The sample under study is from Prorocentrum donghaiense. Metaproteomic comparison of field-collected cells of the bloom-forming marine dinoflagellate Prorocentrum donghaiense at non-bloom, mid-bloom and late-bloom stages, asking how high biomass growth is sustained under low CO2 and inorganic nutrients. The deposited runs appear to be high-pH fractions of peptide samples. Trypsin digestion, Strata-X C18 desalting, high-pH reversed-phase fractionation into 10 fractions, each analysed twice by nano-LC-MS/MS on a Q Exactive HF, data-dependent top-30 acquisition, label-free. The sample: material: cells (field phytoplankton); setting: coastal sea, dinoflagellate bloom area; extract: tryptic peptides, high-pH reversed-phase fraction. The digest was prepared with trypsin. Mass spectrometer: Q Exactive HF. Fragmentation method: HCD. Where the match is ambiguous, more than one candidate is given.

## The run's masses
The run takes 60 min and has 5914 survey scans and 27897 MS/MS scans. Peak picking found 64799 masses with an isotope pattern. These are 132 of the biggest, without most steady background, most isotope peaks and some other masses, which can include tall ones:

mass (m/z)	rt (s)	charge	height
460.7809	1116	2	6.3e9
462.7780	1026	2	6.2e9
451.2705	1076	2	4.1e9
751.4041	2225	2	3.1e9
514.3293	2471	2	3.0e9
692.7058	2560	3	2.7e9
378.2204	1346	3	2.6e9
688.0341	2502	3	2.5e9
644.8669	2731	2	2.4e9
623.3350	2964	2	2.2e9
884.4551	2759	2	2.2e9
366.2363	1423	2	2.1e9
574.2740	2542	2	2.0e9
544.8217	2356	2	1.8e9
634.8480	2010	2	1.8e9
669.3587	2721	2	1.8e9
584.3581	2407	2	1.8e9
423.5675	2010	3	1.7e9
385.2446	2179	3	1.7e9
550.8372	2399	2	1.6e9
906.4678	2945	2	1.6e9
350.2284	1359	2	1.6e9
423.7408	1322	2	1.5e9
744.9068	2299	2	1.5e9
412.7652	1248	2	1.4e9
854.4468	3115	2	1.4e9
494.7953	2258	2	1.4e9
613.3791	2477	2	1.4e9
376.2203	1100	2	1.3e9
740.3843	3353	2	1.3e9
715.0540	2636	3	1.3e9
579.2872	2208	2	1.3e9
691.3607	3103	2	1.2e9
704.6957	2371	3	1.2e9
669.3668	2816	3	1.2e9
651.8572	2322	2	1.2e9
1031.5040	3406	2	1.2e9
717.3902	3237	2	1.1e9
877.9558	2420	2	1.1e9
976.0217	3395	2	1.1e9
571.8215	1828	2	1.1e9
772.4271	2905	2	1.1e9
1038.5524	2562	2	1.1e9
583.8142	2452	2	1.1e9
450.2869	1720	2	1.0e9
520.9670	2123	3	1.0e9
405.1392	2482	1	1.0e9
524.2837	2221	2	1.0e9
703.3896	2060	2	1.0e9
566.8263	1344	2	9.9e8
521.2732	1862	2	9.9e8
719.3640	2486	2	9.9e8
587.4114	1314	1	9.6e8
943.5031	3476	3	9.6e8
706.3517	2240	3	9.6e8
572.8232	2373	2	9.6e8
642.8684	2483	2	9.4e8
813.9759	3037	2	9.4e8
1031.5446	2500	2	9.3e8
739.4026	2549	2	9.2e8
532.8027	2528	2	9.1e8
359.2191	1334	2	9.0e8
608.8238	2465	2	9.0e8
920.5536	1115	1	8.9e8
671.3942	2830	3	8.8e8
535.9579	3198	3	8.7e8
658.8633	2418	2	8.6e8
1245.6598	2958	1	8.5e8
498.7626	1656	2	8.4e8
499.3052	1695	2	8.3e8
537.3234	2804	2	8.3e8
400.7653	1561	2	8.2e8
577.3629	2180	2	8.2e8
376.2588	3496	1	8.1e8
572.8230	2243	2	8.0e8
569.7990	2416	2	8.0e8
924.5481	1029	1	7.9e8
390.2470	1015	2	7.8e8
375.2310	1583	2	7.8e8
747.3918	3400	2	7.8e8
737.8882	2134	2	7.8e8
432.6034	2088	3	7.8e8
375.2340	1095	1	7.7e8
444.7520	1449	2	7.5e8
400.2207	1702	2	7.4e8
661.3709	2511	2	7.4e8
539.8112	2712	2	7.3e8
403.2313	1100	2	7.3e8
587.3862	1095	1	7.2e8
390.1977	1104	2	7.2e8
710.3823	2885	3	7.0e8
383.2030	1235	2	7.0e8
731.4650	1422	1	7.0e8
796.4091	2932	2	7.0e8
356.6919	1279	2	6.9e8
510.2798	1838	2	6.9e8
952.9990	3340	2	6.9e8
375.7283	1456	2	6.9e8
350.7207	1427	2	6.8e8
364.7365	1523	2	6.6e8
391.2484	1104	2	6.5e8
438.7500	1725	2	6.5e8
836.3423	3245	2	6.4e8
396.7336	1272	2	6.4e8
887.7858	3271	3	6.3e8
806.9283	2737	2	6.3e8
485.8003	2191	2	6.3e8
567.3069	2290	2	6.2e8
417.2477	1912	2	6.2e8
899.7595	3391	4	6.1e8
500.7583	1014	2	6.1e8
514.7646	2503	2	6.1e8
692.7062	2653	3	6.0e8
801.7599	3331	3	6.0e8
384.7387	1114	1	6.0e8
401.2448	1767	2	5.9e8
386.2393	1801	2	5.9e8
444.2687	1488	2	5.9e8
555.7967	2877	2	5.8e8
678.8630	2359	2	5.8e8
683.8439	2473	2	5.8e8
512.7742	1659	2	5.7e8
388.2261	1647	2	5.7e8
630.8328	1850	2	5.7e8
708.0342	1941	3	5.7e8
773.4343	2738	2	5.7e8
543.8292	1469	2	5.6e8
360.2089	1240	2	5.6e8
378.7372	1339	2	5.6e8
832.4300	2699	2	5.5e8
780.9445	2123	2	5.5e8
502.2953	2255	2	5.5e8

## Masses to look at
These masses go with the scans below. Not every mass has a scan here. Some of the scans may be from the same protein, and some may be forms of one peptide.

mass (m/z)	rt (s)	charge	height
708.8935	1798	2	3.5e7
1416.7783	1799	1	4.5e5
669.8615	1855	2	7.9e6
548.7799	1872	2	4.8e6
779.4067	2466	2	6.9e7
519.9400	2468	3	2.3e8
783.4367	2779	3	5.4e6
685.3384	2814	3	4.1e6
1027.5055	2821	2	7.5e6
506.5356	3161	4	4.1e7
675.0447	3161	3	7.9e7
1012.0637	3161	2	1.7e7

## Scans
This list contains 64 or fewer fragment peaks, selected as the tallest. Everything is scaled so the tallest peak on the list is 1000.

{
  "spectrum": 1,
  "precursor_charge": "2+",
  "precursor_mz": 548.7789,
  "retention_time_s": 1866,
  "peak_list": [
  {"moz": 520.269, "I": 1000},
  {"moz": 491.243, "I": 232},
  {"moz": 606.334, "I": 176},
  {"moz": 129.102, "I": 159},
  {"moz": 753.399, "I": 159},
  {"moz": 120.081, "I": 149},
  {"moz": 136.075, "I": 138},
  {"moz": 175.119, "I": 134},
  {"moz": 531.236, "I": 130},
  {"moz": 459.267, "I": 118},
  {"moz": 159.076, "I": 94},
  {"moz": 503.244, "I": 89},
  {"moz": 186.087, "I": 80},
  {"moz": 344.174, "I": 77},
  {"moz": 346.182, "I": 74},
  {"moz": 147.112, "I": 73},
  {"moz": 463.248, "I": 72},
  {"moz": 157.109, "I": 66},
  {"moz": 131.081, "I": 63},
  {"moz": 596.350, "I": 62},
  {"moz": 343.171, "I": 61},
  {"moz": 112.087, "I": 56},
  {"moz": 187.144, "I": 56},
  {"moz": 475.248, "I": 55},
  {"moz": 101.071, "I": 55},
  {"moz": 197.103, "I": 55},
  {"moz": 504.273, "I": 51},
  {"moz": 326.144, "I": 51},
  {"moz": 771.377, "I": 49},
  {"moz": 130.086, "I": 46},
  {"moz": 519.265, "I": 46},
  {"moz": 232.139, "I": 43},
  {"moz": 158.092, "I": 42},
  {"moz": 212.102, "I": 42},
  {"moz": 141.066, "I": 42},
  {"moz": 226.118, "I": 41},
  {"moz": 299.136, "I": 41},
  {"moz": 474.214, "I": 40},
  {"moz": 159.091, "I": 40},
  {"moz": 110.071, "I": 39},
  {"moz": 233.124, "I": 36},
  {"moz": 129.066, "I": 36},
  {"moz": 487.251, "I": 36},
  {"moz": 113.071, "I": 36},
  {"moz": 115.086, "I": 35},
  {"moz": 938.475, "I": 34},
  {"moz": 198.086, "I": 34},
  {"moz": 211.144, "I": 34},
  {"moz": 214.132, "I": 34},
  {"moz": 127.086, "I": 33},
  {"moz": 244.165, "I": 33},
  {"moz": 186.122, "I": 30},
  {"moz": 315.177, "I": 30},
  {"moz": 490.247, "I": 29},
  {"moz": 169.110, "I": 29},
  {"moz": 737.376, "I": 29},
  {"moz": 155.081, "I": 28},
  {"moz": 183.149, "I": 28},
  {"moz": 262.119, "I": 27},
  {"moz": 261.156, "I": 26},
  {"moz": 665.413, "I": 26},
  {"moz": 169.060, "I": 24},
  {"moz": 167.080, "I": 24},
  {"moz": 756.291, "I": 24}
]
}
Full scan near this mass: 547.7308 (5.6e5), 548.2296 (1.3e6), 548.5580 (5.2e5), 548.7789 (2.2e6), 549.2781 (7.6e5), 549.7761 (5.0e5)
Peak annotations:
175.119 → y1
232.139 → y2
346.182 → y3
459.267 → y4
606.334 → y5
753.399 → y6
938.475 → y8
520.269 → y9++
159.076 → b2
157.109 → y1-H2O
158.092 → y1-NH3
141.066 → b2-H2O
198.086 → b3-H2O
326.144 → b4-H2O
131.081 → a2
186.087 → internal GQ
101.071 → Imm-Q
112.087 → Imm-R-NH3
120.081 → Imm-F
ID: GTGQFFINGR
Reliability: 99%

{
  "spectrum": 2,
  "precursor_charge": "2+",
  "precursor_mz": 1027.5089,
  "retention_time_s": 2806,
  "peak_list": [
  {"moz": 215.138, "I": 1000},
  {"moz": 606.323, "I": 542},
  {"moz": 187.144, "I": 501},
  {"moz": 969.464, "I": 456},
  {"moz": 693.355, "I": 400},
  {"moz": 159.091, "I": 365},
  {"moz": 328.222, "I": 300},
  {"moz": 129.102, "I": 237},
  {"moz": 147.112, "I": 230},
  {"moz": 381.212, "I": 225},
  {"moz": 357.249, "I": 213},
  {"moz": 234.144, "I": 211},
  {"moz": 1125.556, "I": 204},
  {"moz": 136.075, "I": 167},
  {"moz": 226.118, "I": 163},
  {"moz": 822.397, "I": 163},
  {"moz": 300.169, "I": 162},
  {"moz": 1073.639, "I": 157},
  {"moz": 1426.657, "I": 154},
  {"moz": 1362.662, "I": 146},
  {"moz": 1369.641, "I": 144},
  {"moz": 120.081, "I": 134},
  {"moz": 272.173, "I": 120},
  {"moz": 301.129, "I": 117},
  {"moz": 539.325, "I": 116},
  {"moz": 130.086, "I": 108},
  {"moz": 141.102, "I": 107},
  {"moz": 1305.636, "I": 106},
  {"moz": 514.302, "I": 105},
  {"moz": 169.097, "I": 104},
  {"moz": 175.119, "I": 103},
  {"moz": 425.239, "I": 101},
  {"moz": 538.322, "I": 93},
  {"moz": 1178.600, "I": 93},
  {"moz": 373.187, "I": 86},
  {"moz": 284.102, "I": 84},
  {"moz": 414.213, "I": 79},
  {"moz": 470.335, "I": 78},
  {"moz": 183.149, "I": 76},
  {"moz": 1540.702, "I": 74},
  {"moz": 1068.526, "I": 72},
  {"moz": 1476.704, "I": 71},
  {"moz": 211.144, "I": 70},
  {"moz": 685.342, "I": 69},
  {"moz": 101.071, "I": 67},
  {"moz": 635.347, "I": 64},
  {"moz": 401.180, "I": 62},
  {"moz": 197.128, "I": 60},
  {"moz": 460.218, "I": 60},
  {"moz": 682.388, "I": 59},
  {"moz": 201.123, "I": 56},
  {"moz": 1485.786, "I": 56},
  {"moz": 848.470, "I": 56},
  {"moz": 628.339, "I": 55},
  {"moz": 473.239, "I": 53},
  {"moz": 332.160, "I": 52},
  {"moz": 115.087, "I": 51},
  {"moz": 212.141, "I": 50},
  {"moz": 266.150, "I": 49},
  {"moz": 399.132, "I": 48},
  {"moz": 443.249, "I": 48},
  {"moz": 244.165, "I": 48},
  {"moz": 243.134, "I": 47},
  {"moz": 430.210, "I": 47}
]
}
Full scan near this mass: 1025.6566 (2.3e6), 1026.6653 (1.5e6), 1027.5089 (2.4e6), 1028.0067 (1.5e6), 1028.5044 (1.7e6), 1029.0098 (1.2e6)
Peak annotations:
147.112 → y1
234.144 → y2
381.212 → y3
606.323 → y5
693.355 → y6
822.397 → y7
969.464 → y8
1068.526 → y9
1125.556 → y10
1369.641 → y12
1426.657 → y13
1540.702 → y14
215.138 → b2
328.222 → b3
514.302 → b4
628.339 → b5
129.102 → y1-H2O
130.086 → y1-NH3
1305.636 → y12-CH4SO
1362.662 → y13-CH4SO
1476.704 → y14-CH4SO
197.128 → b2-H2O
187.144 → a2
226.118 → internal PQ
272.173 → internal IW-CO
300.169 → internal IW
301.129 → internal WN
373.187 → internal PQF
414.213 → internal IWN
460.218 → internal SPQF
101.071 → Imm-Q
120.081 → Imm-F
159.091 → Imm-W
ID: TIIWNGPM[Oxidation]GVFESPQFSK
Reliability: 99%

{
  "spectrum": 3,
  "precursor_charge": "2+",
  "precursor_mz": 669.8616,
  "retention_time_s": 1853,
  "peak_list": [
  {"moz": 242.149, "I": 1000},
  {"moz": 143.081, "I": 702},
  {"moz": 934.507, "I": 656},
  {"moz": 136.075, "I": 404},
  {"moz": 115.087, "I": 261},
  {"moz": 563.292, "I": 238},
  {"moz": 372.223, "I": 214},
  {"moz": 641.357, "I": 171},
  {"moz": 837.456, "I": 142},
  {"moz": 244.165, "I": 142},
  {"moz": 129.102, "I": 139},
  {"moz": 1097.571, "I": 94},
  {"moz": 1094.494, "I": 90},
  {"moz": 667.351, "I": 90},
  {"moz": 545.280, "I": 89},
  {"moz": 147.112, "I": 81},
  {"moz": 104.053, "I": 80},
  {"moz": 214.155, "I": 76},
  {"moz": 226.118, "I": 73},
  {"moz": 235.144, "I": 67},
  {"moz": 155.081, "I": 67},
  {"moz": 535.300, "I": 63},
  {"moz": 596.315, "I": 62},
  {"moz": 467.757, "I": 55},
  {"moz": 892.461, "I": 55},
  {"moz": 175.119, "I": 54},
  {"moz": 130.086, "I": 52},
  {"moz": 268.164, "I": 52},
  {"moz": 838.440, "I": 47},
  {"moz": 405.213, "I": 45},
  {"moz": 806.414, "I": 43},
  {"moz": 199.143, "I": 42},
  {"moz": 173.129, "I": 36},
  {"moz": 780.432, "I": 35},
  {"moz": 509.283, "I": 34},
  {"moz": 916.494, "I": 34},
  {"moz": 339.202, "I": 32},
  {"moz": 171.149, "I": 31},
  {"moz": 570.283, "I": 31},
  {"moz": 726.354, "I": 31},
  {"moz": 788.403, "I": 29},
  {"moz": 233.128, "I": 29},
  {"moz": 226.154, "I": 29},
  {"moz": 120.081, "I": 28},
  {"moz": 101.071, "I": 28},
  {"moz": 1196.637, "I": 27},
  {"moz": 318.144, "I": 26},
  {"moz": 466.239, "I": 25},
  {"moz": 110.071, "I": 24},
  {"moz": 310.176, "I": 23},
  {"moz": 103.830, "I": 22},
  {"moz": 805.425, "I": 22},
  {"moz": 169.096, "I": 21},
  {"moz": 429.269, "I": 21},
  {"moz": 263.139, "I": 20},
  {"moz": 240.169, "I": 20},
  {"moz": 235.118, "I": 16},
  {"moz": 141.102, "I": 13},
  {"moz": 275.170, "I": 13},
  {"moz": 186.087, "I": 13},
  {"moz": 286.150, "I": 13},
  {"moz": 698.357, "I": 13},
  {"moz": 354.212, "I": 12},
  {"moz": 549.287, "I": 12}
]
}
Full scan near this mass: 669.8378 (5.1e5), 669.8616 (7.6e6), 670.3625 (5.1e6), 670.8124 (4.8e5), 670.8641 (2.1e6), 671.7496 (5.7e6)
Peak annotations:
147.112 → y1
275.170 → y2
372.223 → y3
509.283 → y4
596.315 → y5
667.351 → y6
780.432 → y7
837.456 → y8
934.507 → y9
467.757 → y9++
1097.571 → y10
549.287 → y10++
1196.637 → y11
143.081 → b1
242.149 → b2
405.213 → b3
129.102 → y1-H2O
130.086 → y1-NH3
354.212 → y3-H2O
916.494 → y9-H2O
115.087 → a1
214.155 → a2
155.081 → internal PG
226.118 → internal PQ
235.118 → internal HP
235.144 → internal VY-CO
263.139 → internal VY
268.164 → internal PGL
318.144 → internal YPG
339.202 → internal PGLA
563.292 → internal PGLASH
101.071 → Imm-Q
110.071 → Imm-H
136.075 → Imm-Y
ID: [Carbamyl]-VVYPGLASHPQK
Reliability: 85%

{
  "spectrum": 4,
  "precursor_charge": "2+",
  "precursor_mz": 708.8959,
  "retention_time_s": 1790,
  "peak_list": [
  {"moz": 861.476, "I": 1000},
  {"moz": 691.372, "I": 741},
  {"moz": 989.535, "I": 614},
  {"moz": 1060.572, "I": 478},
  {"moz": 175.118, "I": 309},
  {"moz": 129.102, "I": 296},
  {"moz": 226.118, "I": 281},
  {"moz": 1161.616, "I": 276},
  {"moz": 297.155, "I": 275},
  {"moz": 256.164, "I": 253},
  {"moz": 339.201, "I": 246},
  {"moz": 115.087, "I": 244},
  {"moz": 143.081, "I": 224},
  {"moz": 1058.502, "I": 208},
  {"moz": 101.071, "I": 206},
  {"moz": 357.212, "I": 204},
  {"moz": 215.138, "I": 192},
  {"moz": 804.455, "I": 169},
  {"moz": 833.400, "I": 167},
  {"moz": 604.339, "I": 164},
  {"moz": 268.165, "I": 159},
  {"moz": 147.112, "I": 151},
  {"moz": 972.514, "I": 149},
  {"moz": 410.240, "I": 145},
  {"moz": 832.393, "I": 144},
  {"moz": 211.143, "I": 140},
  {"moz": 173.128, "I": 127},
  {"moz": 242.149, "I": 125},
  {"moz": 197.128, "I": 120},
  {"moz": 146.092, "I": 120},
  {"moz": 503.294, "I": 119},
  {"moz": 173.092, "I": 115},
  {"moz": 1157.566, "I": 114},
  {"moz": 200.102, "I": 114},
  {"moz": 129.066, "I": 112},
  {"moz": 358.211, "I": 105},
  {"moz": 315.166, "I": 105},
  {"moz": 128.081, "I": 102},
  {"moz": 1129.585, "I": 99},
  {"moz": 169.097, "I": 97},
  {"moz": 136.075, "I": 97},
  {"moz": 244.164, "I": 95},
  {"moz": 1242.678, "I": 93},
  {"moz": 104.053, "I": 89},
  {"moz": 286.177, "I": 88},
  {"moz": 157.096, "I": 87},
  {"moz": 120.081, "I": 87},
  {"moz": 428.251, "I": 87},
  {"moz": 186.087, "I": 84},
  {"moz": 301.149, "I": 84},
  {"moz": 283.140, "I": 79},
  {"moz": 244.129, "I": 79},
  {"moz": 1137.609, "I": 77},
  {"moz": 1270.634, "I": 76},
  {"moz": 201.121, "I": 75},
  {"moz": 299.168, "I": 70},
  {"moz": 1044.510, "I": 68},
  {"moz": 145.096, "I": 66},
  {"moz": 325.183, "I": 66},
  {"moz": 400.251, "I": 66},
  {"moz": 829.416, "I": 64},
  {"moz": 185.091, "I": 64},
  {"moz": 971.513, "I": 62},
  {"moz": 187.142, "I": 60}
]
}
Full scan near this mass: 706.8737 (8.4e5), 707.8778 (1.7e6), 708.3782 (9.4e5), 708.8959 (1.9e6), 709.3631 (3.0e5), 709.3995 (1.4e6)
Peak annotations:
175.118 → y1
503.294 → y4
604.339 → y5
691.372 → y6
804.455 → y7
861.476 → y8
989.535 → y9
1060.572 → y10
1161.616 → y11
143.081 → b2
256.164 → b3
357.212 → b4
428.251 → b5
1129.585 → b12
972.514 → y9-NH3
339.201 → b4-H2O
410.240 → b5-H2O
115.087 → a2
145.096 → internal TA-CO
173.092 → internal TA
173.128 → internal IS-CO
186.087 → internal QG
187.142 → internal LT-CO
197.128 → internal LT-H2O
200.102 → internal AQ
201.121 → internal IS
215.138 → internal LT
242.149 → internal QL
268.165 → internal ALT-H2O
283.140 → internal TAQ-H2O
286.177 → internal ALT
299.168 → internal QGI
301.149 → internal TAQ
101.071 → Imm-Q
ID: AALTAQGISTSQLR
Reliability: 99%

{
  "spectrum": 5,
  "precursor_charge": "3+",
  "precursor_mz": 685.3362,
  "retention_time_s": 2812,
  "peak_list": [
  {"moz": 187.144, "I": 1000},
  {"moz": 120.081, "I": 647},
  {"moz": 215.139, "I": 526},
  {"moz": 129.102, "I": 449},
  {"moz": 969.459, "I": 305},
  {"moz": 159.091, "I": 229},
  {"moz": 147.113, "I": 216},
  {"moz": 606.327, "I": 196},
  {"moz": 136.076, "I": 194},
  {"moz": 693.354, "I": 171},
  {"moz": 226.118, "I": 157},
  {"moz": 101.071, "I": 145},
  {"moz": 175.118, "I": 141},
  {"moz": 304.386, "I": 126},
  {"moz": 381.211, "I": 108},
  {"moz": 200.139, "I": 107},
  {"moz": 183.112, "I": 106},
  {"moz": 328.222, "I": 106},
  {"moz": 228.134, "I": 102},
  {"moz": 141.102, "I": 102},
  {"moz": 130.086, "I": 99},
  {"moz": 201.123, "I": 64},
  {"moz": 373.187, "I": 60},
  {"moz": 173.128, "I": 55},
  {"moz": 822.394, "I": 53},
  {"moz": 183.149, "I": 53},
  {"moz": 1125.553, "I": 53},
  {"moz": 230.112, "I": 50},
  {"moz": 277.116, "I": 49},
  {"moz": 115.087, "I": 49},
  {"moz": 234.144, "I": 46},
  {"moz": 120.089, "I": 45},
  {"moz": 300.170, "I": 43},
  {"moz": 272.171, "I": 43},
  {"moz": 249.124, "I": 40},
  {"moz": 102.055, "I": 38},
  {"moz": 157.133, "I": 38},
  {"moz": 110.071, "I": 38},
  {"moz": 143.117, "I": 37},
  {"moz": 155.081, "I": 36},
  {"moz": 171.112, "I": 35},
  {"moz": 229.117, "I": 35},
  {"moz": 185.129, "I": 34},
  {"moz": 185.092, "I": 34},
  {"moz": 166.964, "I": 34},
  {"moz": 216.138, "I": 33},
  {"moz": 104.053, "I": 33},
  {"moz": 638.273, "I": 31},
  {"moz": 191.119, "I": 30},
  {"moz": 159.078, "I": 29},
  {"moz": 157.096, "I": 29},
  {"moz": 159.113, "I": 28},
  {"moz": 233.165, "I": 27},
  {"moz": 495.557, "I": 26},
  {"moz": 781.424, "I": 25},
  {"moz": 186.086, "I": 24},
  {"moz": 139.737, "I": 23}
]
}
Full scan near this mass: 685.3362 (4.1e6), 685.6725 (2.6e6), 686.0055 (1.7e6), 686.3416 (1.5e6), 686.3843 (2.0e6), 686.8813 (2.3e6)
Same neutral mass as scan 2, at another charge and at about the same time. The peaks in common include scan 2's y1, y2, y3, y5, y6, y7, y8 and y10.
Peak annotations:
147.113 → y1
234.144 → y2
381.211 → y3
606.327 → y5
693.354 → y6
822.394 → y7
969.459 → y8
1125.553 → y10
215.139 → b2
328.222 → b3
129.102 → y1-H2O
130.086 → y1-NH3
187.144 → a2
155.081 → internal GP
157.096 → internal GV
185.092 → internal SP
226.118 → internal PQ
249.124 → internal FE-CO
277.116 → internal FE
300.170 → internal IW
373.187 → internal PQF
101.071 → Imm-Q
102.055 → Imm-E
104.053 → Imm-M
120.081 → Imm-F
159.091 → Imm-W
ID: TIIWNGPM[Oxidation]GVFESPQFSK
Reliability: 98%

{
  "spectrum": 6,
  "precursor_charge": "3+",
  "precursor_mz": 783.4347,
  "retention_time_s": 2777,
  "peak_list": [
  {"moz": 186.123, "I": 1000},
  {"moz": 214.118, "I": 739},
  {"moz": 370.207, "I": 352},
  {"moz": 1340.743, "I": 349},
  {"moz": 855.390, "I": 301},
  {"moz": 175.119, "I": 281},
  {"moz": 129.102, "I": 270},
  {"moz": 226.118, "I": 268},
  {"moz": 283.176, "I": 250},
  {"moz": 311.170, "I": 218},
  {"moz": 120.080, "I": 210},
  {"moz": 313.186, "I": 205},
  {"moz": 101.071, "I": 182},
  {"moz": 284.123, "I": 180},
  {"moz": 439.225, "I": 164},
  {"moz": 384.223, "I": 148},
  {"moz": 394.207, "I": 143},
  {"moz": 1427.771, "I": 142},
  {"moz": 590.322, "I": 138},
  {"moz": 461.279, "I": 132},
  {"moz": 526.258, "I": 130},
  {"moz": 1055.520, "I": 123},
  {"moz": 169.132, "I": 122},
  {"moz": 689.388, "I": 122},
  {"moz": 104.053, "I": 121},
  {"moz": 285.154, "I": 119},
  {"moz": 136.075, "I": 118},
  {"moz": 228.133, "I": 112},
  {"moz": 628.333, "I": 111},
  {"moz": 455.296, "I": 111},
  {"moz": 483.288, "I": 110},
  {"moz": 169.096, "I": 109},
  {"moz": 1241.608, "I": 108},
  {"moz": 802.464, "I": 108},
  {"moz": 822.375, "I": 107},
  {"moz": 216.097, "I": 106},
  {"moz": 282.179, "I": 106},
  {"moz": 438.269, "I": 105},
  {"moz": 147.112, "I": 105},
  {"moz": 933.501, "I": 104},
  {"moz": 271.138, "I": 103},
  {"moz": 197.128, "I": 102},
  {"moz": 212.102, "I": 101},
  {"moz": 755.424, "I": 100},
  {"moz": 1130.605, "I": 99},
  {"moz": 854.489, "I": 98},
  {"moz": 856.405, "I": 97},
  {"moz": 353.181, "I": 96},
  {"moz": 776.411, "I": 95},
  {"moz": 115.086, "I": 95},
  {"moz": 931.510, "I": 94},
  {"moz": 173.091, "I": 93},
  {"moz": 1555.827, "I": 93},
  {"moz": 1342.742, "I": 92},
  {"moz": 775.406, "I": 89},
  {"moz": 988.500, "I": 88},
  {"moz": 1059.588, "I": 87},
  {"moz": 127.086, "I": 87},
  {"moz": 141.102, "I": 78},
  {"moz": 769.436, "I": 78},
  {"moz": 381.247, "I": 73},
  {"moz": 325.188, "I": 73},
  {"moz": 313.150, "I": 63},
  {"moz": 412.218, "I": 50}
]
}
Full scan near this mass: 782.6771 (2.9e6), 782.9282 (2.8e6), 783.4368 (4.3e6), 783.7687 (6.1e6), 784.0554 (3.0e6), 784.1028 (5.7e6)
Peak annotations:
175.119 → y1
461.279 → y4
590.322 → y5
689.388 → y6
802.464 → y7
931.510 → y8
1130.605 → y10
1340.743 → y12
1427.771 → y13
1555.827 → y14
933.501 → y18++
214.118 → b2
313.186 → b3
370.207 → b4
483.288 → b5
353.181 → b4-NH3
776.411 → b9-NH3
186.123 → a2
455.296 → a5
212.102 → internal PGG
216.097 → internal QS
228.133 → internal VQ
282.179 → internal PLA
285.154 → internal GVQ
311.170 → internal PGGV
313.150 → internal QSP
412.218 → internal VQSP
439.225 → internal PGGVQ
526.258 → internal PGGVQS
101.071 → Imm-Q
ID: NVVGLPGGVQSPLAQELVEASKR
Reliability: 99%

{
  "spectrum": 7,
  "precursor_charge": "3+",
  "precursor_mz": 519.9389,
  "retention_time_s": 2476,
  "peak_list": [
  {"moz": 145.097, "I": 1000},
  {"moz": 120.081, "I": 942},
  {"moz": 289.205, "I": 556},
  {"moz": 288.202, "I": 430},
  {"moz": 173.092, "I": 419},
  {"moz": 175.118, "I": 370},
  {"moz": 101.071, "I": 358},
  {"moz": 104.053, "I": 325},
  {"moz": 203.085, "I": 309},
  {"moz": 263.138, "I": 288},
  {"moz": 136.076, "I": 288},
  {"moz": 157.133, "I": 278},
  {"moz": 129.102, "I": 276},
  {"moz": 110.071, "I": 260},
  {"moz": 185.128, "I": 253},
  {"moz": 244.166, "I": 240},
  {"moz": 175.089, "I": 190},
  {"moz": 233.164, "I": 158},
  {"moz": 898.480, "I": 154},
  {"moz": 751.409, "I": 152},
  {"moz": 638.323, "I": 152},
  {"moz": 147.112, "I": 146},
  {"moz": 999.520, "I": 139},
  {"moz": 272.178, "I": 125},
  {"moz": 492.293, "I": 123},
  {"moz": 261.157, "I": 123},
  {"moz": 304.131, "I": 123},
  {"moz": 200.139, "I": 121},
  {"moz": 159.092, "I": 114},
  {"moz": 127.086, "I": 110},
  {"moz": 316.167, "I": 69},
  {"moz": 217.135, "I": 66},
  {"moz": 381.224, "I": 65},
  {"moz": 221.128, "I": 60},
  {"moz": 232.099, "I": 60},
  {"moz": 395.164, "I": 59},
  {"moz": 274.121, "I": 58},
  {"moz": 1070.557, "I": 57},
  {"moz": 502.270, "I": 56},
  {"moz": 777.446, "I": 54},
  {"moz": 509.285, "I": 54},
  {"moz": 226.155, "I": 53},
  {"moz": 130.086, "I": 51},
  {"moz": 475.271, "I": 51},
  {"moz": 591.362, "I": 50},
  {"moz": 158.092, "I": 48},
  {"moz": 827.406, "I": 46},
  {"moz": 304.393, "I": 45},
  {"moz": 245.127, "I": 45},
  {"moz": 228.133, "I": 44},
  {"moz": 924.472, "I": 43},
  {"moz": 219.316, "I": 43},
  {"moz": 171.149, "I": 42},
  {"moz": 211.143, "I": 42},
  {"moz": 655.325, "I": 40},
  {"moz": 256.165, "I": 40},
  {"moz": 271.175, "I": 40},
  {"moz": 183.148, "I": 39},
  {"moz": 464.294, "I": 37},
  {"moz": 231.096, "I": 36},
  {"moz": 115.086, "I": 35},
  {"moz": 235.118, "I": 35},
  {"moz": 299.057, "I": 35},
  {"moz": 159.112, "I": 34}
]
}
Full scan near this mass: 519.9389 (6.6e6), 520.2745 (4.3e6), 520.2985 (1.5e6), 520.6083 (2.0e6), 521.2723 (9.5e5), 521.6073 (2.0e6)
Peak annotations:
147.112 → y1
244.166 → y2
381.224 → y3
509.285 → y4
638.323 → y5
751.409 → y6
898.480 → y7
999.520 → y8
1070.557 → y9
173.092 → b2
304.131 → b3
129.102 → y1-H2O
130.086 → y1-NH3
226.155 → y2-H2O
145.097 → a2
157.133 → internal AI-CO
175.089 → internal AM-CO
185.128 → internal AI
203.085 → internal AM
233.164 → internal FL-CO
235.118 → internal HP
256.165 → internal AIA
261.157 → internal FL
274.121 → internal AMA
316.167 → internal MAI
395.164 → internal EQH
101.071 → Imm-Q
104.053 → Imm-M
110.071 → Imm-H
120.081 → Imm-F
ID: TAMAIATFLEQHPK
Reliability: 99%

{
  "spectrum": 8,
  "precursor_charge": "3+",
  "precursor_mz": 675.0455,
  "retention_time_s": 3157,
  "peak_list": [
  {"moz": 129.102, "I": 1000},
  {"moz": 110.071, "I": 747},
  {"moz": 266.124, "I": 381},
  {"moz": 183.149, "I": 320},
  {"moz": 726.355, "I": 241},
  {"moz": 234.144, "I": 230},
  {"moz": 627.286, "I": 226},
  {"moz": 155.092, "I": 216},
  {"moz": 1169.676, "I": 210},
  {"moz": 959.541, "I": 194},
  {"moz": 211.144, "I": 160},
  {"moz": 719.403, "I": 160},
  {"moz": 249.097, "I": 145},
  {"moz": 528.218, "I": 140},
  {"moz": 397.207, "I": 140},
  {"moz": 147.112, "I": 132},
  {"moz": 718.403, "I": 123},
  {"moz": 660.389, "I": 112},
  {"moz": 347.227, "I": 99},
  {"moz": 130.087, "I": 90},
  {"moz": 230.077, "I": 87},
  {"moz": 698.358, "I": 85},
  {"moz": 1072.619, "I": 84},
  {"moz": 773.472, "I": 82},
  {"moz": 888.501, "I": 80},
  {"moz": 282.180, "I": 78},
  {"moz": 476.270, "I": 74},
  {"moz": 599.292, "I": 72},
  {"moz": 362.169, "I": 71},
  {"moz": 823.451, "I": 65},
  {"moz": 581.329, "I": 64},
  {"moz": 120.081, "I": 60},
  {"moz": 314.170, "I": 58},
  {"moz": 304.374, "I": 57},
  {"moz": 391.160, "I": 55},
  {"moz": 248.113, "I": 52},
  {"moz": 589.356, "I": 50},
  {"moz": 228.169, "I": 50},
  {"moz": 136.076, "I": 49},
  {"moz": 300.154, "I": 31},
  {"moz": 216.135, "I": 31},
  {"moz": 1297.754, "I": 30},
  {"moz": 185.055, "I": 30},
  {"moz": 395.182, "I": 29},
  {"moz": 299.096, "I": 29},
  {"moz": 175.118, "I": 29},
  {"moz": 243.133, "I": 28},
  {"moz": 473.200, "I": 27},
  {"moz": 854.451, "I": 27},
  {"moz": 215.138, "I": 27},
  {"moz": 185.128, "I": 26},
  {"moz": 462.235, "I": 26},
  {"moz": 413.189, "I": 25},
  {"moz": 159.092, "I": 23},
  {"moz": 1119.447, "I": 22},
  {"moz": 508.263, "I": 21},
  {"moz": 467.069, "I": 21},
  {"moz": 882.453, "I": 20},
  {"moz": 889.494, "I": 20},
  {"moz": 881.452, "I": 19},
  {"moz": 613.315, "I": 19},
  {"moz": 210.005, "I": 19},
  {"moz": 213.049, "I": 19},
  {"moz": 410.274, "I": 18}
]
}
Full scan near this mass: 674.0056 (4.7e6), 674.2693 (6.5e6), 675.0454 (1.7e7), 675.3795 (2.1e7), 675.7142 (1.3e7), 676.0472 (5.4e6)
Peak annotations:
147.112 → y1
234.144 → y2
347.227 → y3
476.270 → y4
589.356 → y5
660.389 → y6
773.472 → y7
888.501 → y8
959.541 → y9
1072.619 → y10
1169.676 → y11
266.124 → b2
413.189 → b3
528.218 → b4
627.286 → b5
726.355 → b6
854.451 → b7
129.102 → y1-H2O
130.087 → y1-NH3
216.135 → y2-H2O
248.113 → b2-H2O
249.097 → b2-NH3
395.182 → b3-H2O
599.292 → a5
698.358 → a6
183.149 → internal PL-CO
185.128 → internal LA
211.144 → internal PL
215.138 → internal LE-CO
228.169 → internal VK
243.133 → internal LE
282.180 → internal PLA
300.154 → internal LAD
314.170 → internal DVV
362.169 → internal FDV
391.160 → internal QFD
397.207 → internal PLAD
410.274 → internal KPLA
581.329 → internal PLADIA
110.071 → Imm-H
120.081 → Imm-F
ID: HQFDVVKPLADIALELSK
Reliability: 99%

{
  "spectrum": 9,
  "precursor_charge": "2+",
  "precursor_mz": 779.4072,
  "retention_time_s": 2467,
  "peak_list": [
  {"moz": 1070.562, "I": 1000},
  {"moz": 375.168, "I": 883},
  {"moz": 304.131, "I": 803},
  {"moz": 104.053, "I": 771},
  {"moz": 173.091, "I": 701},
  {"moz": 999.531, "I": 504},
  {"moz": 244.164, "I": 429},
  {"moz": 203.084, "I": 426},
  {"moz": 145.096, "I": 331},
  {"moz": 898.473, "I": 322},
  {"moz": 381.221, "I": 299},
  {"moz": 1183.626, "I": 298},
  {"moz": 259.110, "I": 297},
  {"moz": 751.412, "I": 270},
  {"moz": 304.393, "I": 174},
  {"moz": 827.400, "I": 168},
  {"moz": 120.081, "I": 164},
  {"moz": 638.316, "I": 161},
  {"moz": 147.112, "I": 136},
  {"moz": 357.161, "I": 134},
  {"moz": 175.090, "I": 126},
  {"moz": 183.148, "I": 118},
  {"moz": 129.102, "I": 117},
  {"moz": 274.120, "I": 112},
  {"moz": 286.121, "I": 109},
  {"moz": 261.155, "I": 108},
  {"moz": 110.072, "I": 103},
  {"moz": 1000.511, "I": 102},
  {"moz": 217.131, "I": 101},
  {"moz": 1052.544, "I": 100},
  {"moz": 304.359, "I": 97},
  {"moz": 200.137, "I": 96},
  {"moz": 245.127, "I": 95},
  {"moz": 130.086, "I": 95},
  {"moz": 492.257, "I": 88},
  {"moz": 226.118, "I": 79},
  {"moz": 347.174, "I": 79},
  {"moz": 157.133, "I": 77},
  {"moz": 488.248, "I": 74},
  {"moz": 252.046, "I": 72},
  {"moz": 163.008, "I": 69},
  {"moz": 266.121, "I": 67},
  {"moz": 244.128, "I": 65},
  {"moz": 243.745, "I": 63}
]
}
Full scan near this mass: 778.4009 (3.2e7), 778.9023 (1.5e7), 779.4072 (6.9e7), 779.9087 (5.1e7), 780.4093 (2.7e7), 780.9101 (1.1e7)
The same neutral mass as scan 7, in a different charge state and at about the same time. The peaks in common include that scan's y1, y2, y3, y5, y6, y7, y8 and y9.
Peak annotations:
147.112 → y1
244.164 → y2
381.221 → y3
638.316 → y5
751.412 → y6
898.473 → y7
999.531 → y8
1070.562 → y9
1183.626 → y10
173.091 → b2
304.131 → b3
375.168 → b4
488.248 → b5
129.102 → y1-H2O
130.086 → y1-NH3
492.257 → y4-NH3
1052.544 → y9-H2O
286.121 → b3-H2O
357.161 → b4-H2O
145.096 → a2
347.174 → a4
175.090 → internal AM-CO
203.084 → internal AM
266.121 → internal QH
274.120 → internal AMA
104.053 → Imm-M
110.072 → Imm-H
120.081 → Imm-F
ID: TAMAIATFLEQHPK
Reliability: 99%

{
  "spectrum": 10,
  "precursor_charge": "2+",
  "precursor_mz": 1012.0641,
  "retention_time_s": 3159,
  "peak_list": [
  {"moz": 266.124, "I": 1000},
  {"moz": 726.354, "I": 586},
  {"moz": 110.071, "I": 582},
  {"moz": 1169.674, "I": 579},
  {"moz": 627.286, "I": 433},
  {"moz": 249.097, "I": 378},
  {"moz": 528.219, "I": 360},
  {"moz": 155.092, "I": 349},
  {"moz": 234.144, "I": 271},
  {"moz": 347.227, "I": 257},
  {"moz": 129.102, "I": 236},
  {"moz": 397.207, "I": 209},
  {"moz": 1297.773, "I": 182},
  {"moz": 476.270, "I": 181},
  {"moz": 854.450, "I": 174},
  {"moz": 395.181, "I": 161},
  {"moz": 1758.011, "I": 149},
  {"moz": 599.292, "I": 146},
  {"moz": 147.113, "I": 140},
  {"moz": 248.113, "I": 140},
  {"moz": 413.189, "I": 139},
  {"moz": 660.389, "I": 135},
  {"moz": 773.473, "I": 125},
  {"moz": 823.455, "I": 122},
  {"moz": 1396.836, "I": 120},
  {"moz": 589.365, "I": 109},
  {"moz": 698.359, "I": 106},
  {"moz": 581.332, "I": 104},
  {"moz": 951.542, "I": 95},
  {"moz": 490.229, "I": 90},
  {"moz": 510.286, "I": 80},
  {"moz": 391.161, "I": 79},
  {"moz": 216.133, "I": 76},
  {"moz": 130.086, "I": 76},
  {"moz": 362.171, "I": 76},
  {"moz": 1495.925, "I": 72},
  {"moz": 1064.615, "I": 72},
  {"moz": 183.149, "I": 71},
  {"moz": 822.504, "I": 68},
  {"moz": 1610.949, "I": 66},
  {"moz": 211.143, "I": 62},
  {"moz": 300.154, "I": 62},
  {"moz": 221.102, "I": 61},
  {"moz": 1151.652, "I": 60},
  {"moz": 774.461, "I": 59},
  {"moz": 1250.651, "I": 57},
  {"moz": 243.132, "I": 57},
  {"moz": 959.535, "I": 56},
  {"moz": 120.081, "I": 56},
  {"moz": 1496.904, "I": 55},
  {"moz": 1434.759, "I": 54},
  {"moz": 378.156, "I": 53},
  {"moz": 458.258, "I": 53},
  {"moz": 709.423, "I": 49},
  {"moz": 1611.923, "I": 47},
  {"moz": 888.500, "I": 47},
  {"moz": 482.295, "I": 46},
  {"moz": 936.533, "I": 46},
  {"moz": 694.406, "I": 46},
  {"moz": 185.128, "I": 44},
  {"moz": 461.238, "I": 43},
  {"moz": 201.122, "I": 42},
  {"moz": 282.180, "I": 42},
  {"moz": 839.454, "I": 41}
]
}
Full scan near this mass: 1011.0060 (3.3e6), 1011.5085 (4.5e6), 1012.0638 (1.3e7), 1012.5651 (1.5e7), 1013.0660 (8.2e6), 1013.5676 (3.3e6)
Same neutral mass as scan 8, at another charge and at about the same time. The peaks in common include scan 8's y2, y3, y4, y6, y7, y8, y9 and y11.
Peak annotations:
147.113 → y1
234.144 → y2
347.227 → y3
476.270 → y4
660.389 → y6
773.473 → y7
888.500 → y8
959.535 → y9
1169.674 → y11
1297.773 → y12
1396.836 → y13
1610.949 → y15
1758.011 → y16
266.124 → b2
413.189 → b3
528.219 → b4
627.286 → b5
726.354 → b6
854.450 → b7
1250.651 → b11
1434.759 → b13
129.102 → y1-H2O
130.086 → y1-NH3
216.133 → y2-H2O
458.258 → y4-H2O
1151.652 → y11-H2O
248.113 → b2-H2O
249.097 → b2-NH3
395.181 → b3-H2O
599.292 → a5
698.359 → a6
183.149 → internal PL-CO
185.128 → internal LA
201.122 → internal LS
211.143 → internal PL
243.132 → internal LE
282.180 → internal PLA
300.154 → internal LAD
362.171 → internal FDV
391.161 → internal QFD
397.207 → internal PLAD
461.238 → internal FDVV
490.229 → internal QFDV
110.071 → Imm-H
120.081 → Imm-F
ID: HQFDVVKPLADIALELSK
Reliability: 99%

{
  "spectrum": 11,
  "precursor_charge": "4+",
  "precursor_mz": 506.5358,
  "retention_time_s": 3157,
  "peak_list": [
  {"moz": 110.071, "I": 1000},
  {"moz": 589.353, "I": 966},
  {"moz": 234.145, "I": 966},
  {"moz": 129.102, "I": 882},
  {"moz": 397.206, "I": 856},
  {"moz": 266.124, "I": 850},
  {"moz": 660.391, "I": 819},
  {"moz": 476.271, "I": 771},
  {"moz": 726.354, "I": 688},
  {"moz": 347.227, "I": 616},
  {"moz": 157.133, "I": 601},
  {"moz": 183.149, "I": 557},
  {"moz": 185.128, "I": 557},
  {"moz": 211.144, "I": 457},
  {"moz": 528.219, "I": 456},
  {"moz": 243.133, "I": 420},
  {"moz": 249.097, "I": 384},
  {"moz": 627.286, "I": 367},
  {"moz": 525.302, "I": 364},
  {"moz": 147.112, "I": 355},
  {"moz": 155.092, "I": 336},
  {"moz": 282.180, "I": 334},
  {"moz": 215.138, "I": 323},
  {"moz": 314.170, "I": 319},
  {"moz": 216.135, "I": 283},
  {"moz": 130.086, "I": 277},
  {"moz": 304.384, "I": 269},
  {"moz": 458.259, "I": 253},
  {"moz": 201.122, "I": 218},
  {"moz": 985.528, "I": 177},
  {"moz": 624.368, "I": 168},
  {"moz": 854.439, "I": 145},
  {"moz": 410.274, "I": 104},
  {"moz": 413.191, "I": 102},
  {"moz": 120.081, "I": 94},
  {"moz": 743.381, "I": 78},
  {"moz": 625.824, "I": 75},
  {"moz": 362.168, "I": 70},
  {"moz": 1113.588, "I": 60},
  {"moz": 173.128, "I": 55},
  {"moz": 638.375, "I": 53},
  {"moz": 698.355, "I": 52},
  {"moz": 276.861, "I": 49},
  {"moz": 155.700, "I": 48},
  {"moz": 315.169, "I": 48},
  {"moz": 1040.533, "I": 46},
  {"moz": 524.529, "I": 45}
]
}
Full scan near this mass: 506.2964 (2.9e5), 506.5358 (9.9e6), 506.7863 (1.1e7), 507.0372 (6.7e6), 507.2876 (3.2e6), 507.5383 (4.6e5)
The same neutral mass as scan 10, in a different charge state and at about the same time. The peaks in common include scan 10's b4, b5, b6, y1, y2, y3, y4 and y6.
Peak annotations:
147.112 → y1
234.145 → y2
347.227 → y3
476.271 → y4
589.353 → y5
660.391 → y6
266.124 → b2
413.191 → b3
528.219 → b4
627.286 → b5
726.354 → b6
625.824 → b11++
129.102 → y1-H2O
130.086 → y1-NH3
216.135 → y2-H2O
458.259 → y4-H2O
249.097 → b2-NH3
698.355 → a6
157.133 → internal LA-CO
173.128 → internal LS-CO
183.149 → internal PL-CO
185.128 → internal LA
201.122 → internal LS
211.144 → internal PL
215.138 → internal LE-CO
243.133 → internal LE
282.180 → internal PLA
314.170 → internal DVV
362.168 → internal FDV
397.206 → internal PLAD
410.274 → internal KPLA
110.071 → Imm-H
120.081 → Imm-F
ID: HQFDVVKPLADIALELSK
Reliability: 99%

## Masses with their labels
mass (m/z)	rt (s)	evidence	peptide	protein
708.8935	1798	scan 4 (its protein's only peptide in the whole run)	AALTAQGISTSQLR	Lipocalin/cytosolic fatty-acid binding domain-containing protein (A0ABN9SMX4) (rests on one peptide)
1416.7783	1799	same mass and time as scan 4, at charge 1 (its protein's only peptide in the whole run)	AALTAQGISTSQLR	Lipocalin/cytosolic fatty-acid binding domain-containing protein (A0ABN9SMX4) (rests on one peptide)
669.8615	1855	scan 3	[Carbamyl]-VVYPGLASHPQK	Cystathionine gamma-lyase (A0ABN9YAU9)
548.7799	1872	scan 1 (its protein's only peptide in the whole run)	GTGQFFINGR	30S ribosomal protein S9, chloroplastic (A0ABN9WBQ3) (rests on one peptide)
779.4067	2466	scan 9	TAMAIATFLEQHPK	Cystathionine gamma-lyase (A0ABN9YAU9)
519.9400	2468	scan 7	TAMAIATFLEQHPK	Cystathionine gamma-lyase (A0ABN9YAU9)
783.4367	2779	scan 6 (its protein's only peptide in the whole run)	NVVGLPGGVQSPLAQELVEASKR	peptide-methionine (S)-S-oxide reductase (A0ABN9UMN6) (rests on one peptide)
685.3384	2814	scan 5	TIIWNGPM[Oxidation]GVFESPQFSK	Phosphoglycerate kinase (A0ABN9Y9N3)
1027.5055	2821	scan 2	TIIWNGPM[Oxidation]GVFESPQFSK	Phosphoglycerate kinase (A0ABN9Y9N3)
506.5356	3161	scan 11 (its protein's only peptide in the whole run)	HQFDVVKPLADIALELSK	PABC domain-containing protein (A0ABN9U2D2) (rests on one peptide)
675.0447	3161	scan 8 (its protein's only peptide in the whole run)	HQFDVVKPLADIALELSK	PABC domain-containing protein (A0ABN9U2D2) (rests on one peptide)
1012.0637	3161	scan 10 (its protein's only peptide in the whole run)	HQFDVVKPLADIALELSK	PABC domain-containing protein (A0ABN9U2D2) (rests on one peptide)

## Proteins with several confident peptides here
- Scans 3, 7 and 9: 2 peptides of Cystathionine gamma-lyase (PCOR1329_LOCUS82712, A0ABN9YAU9, Prorocentrum cordatum). These scans cover residues 295-308 and 312-323 of its 423 residues.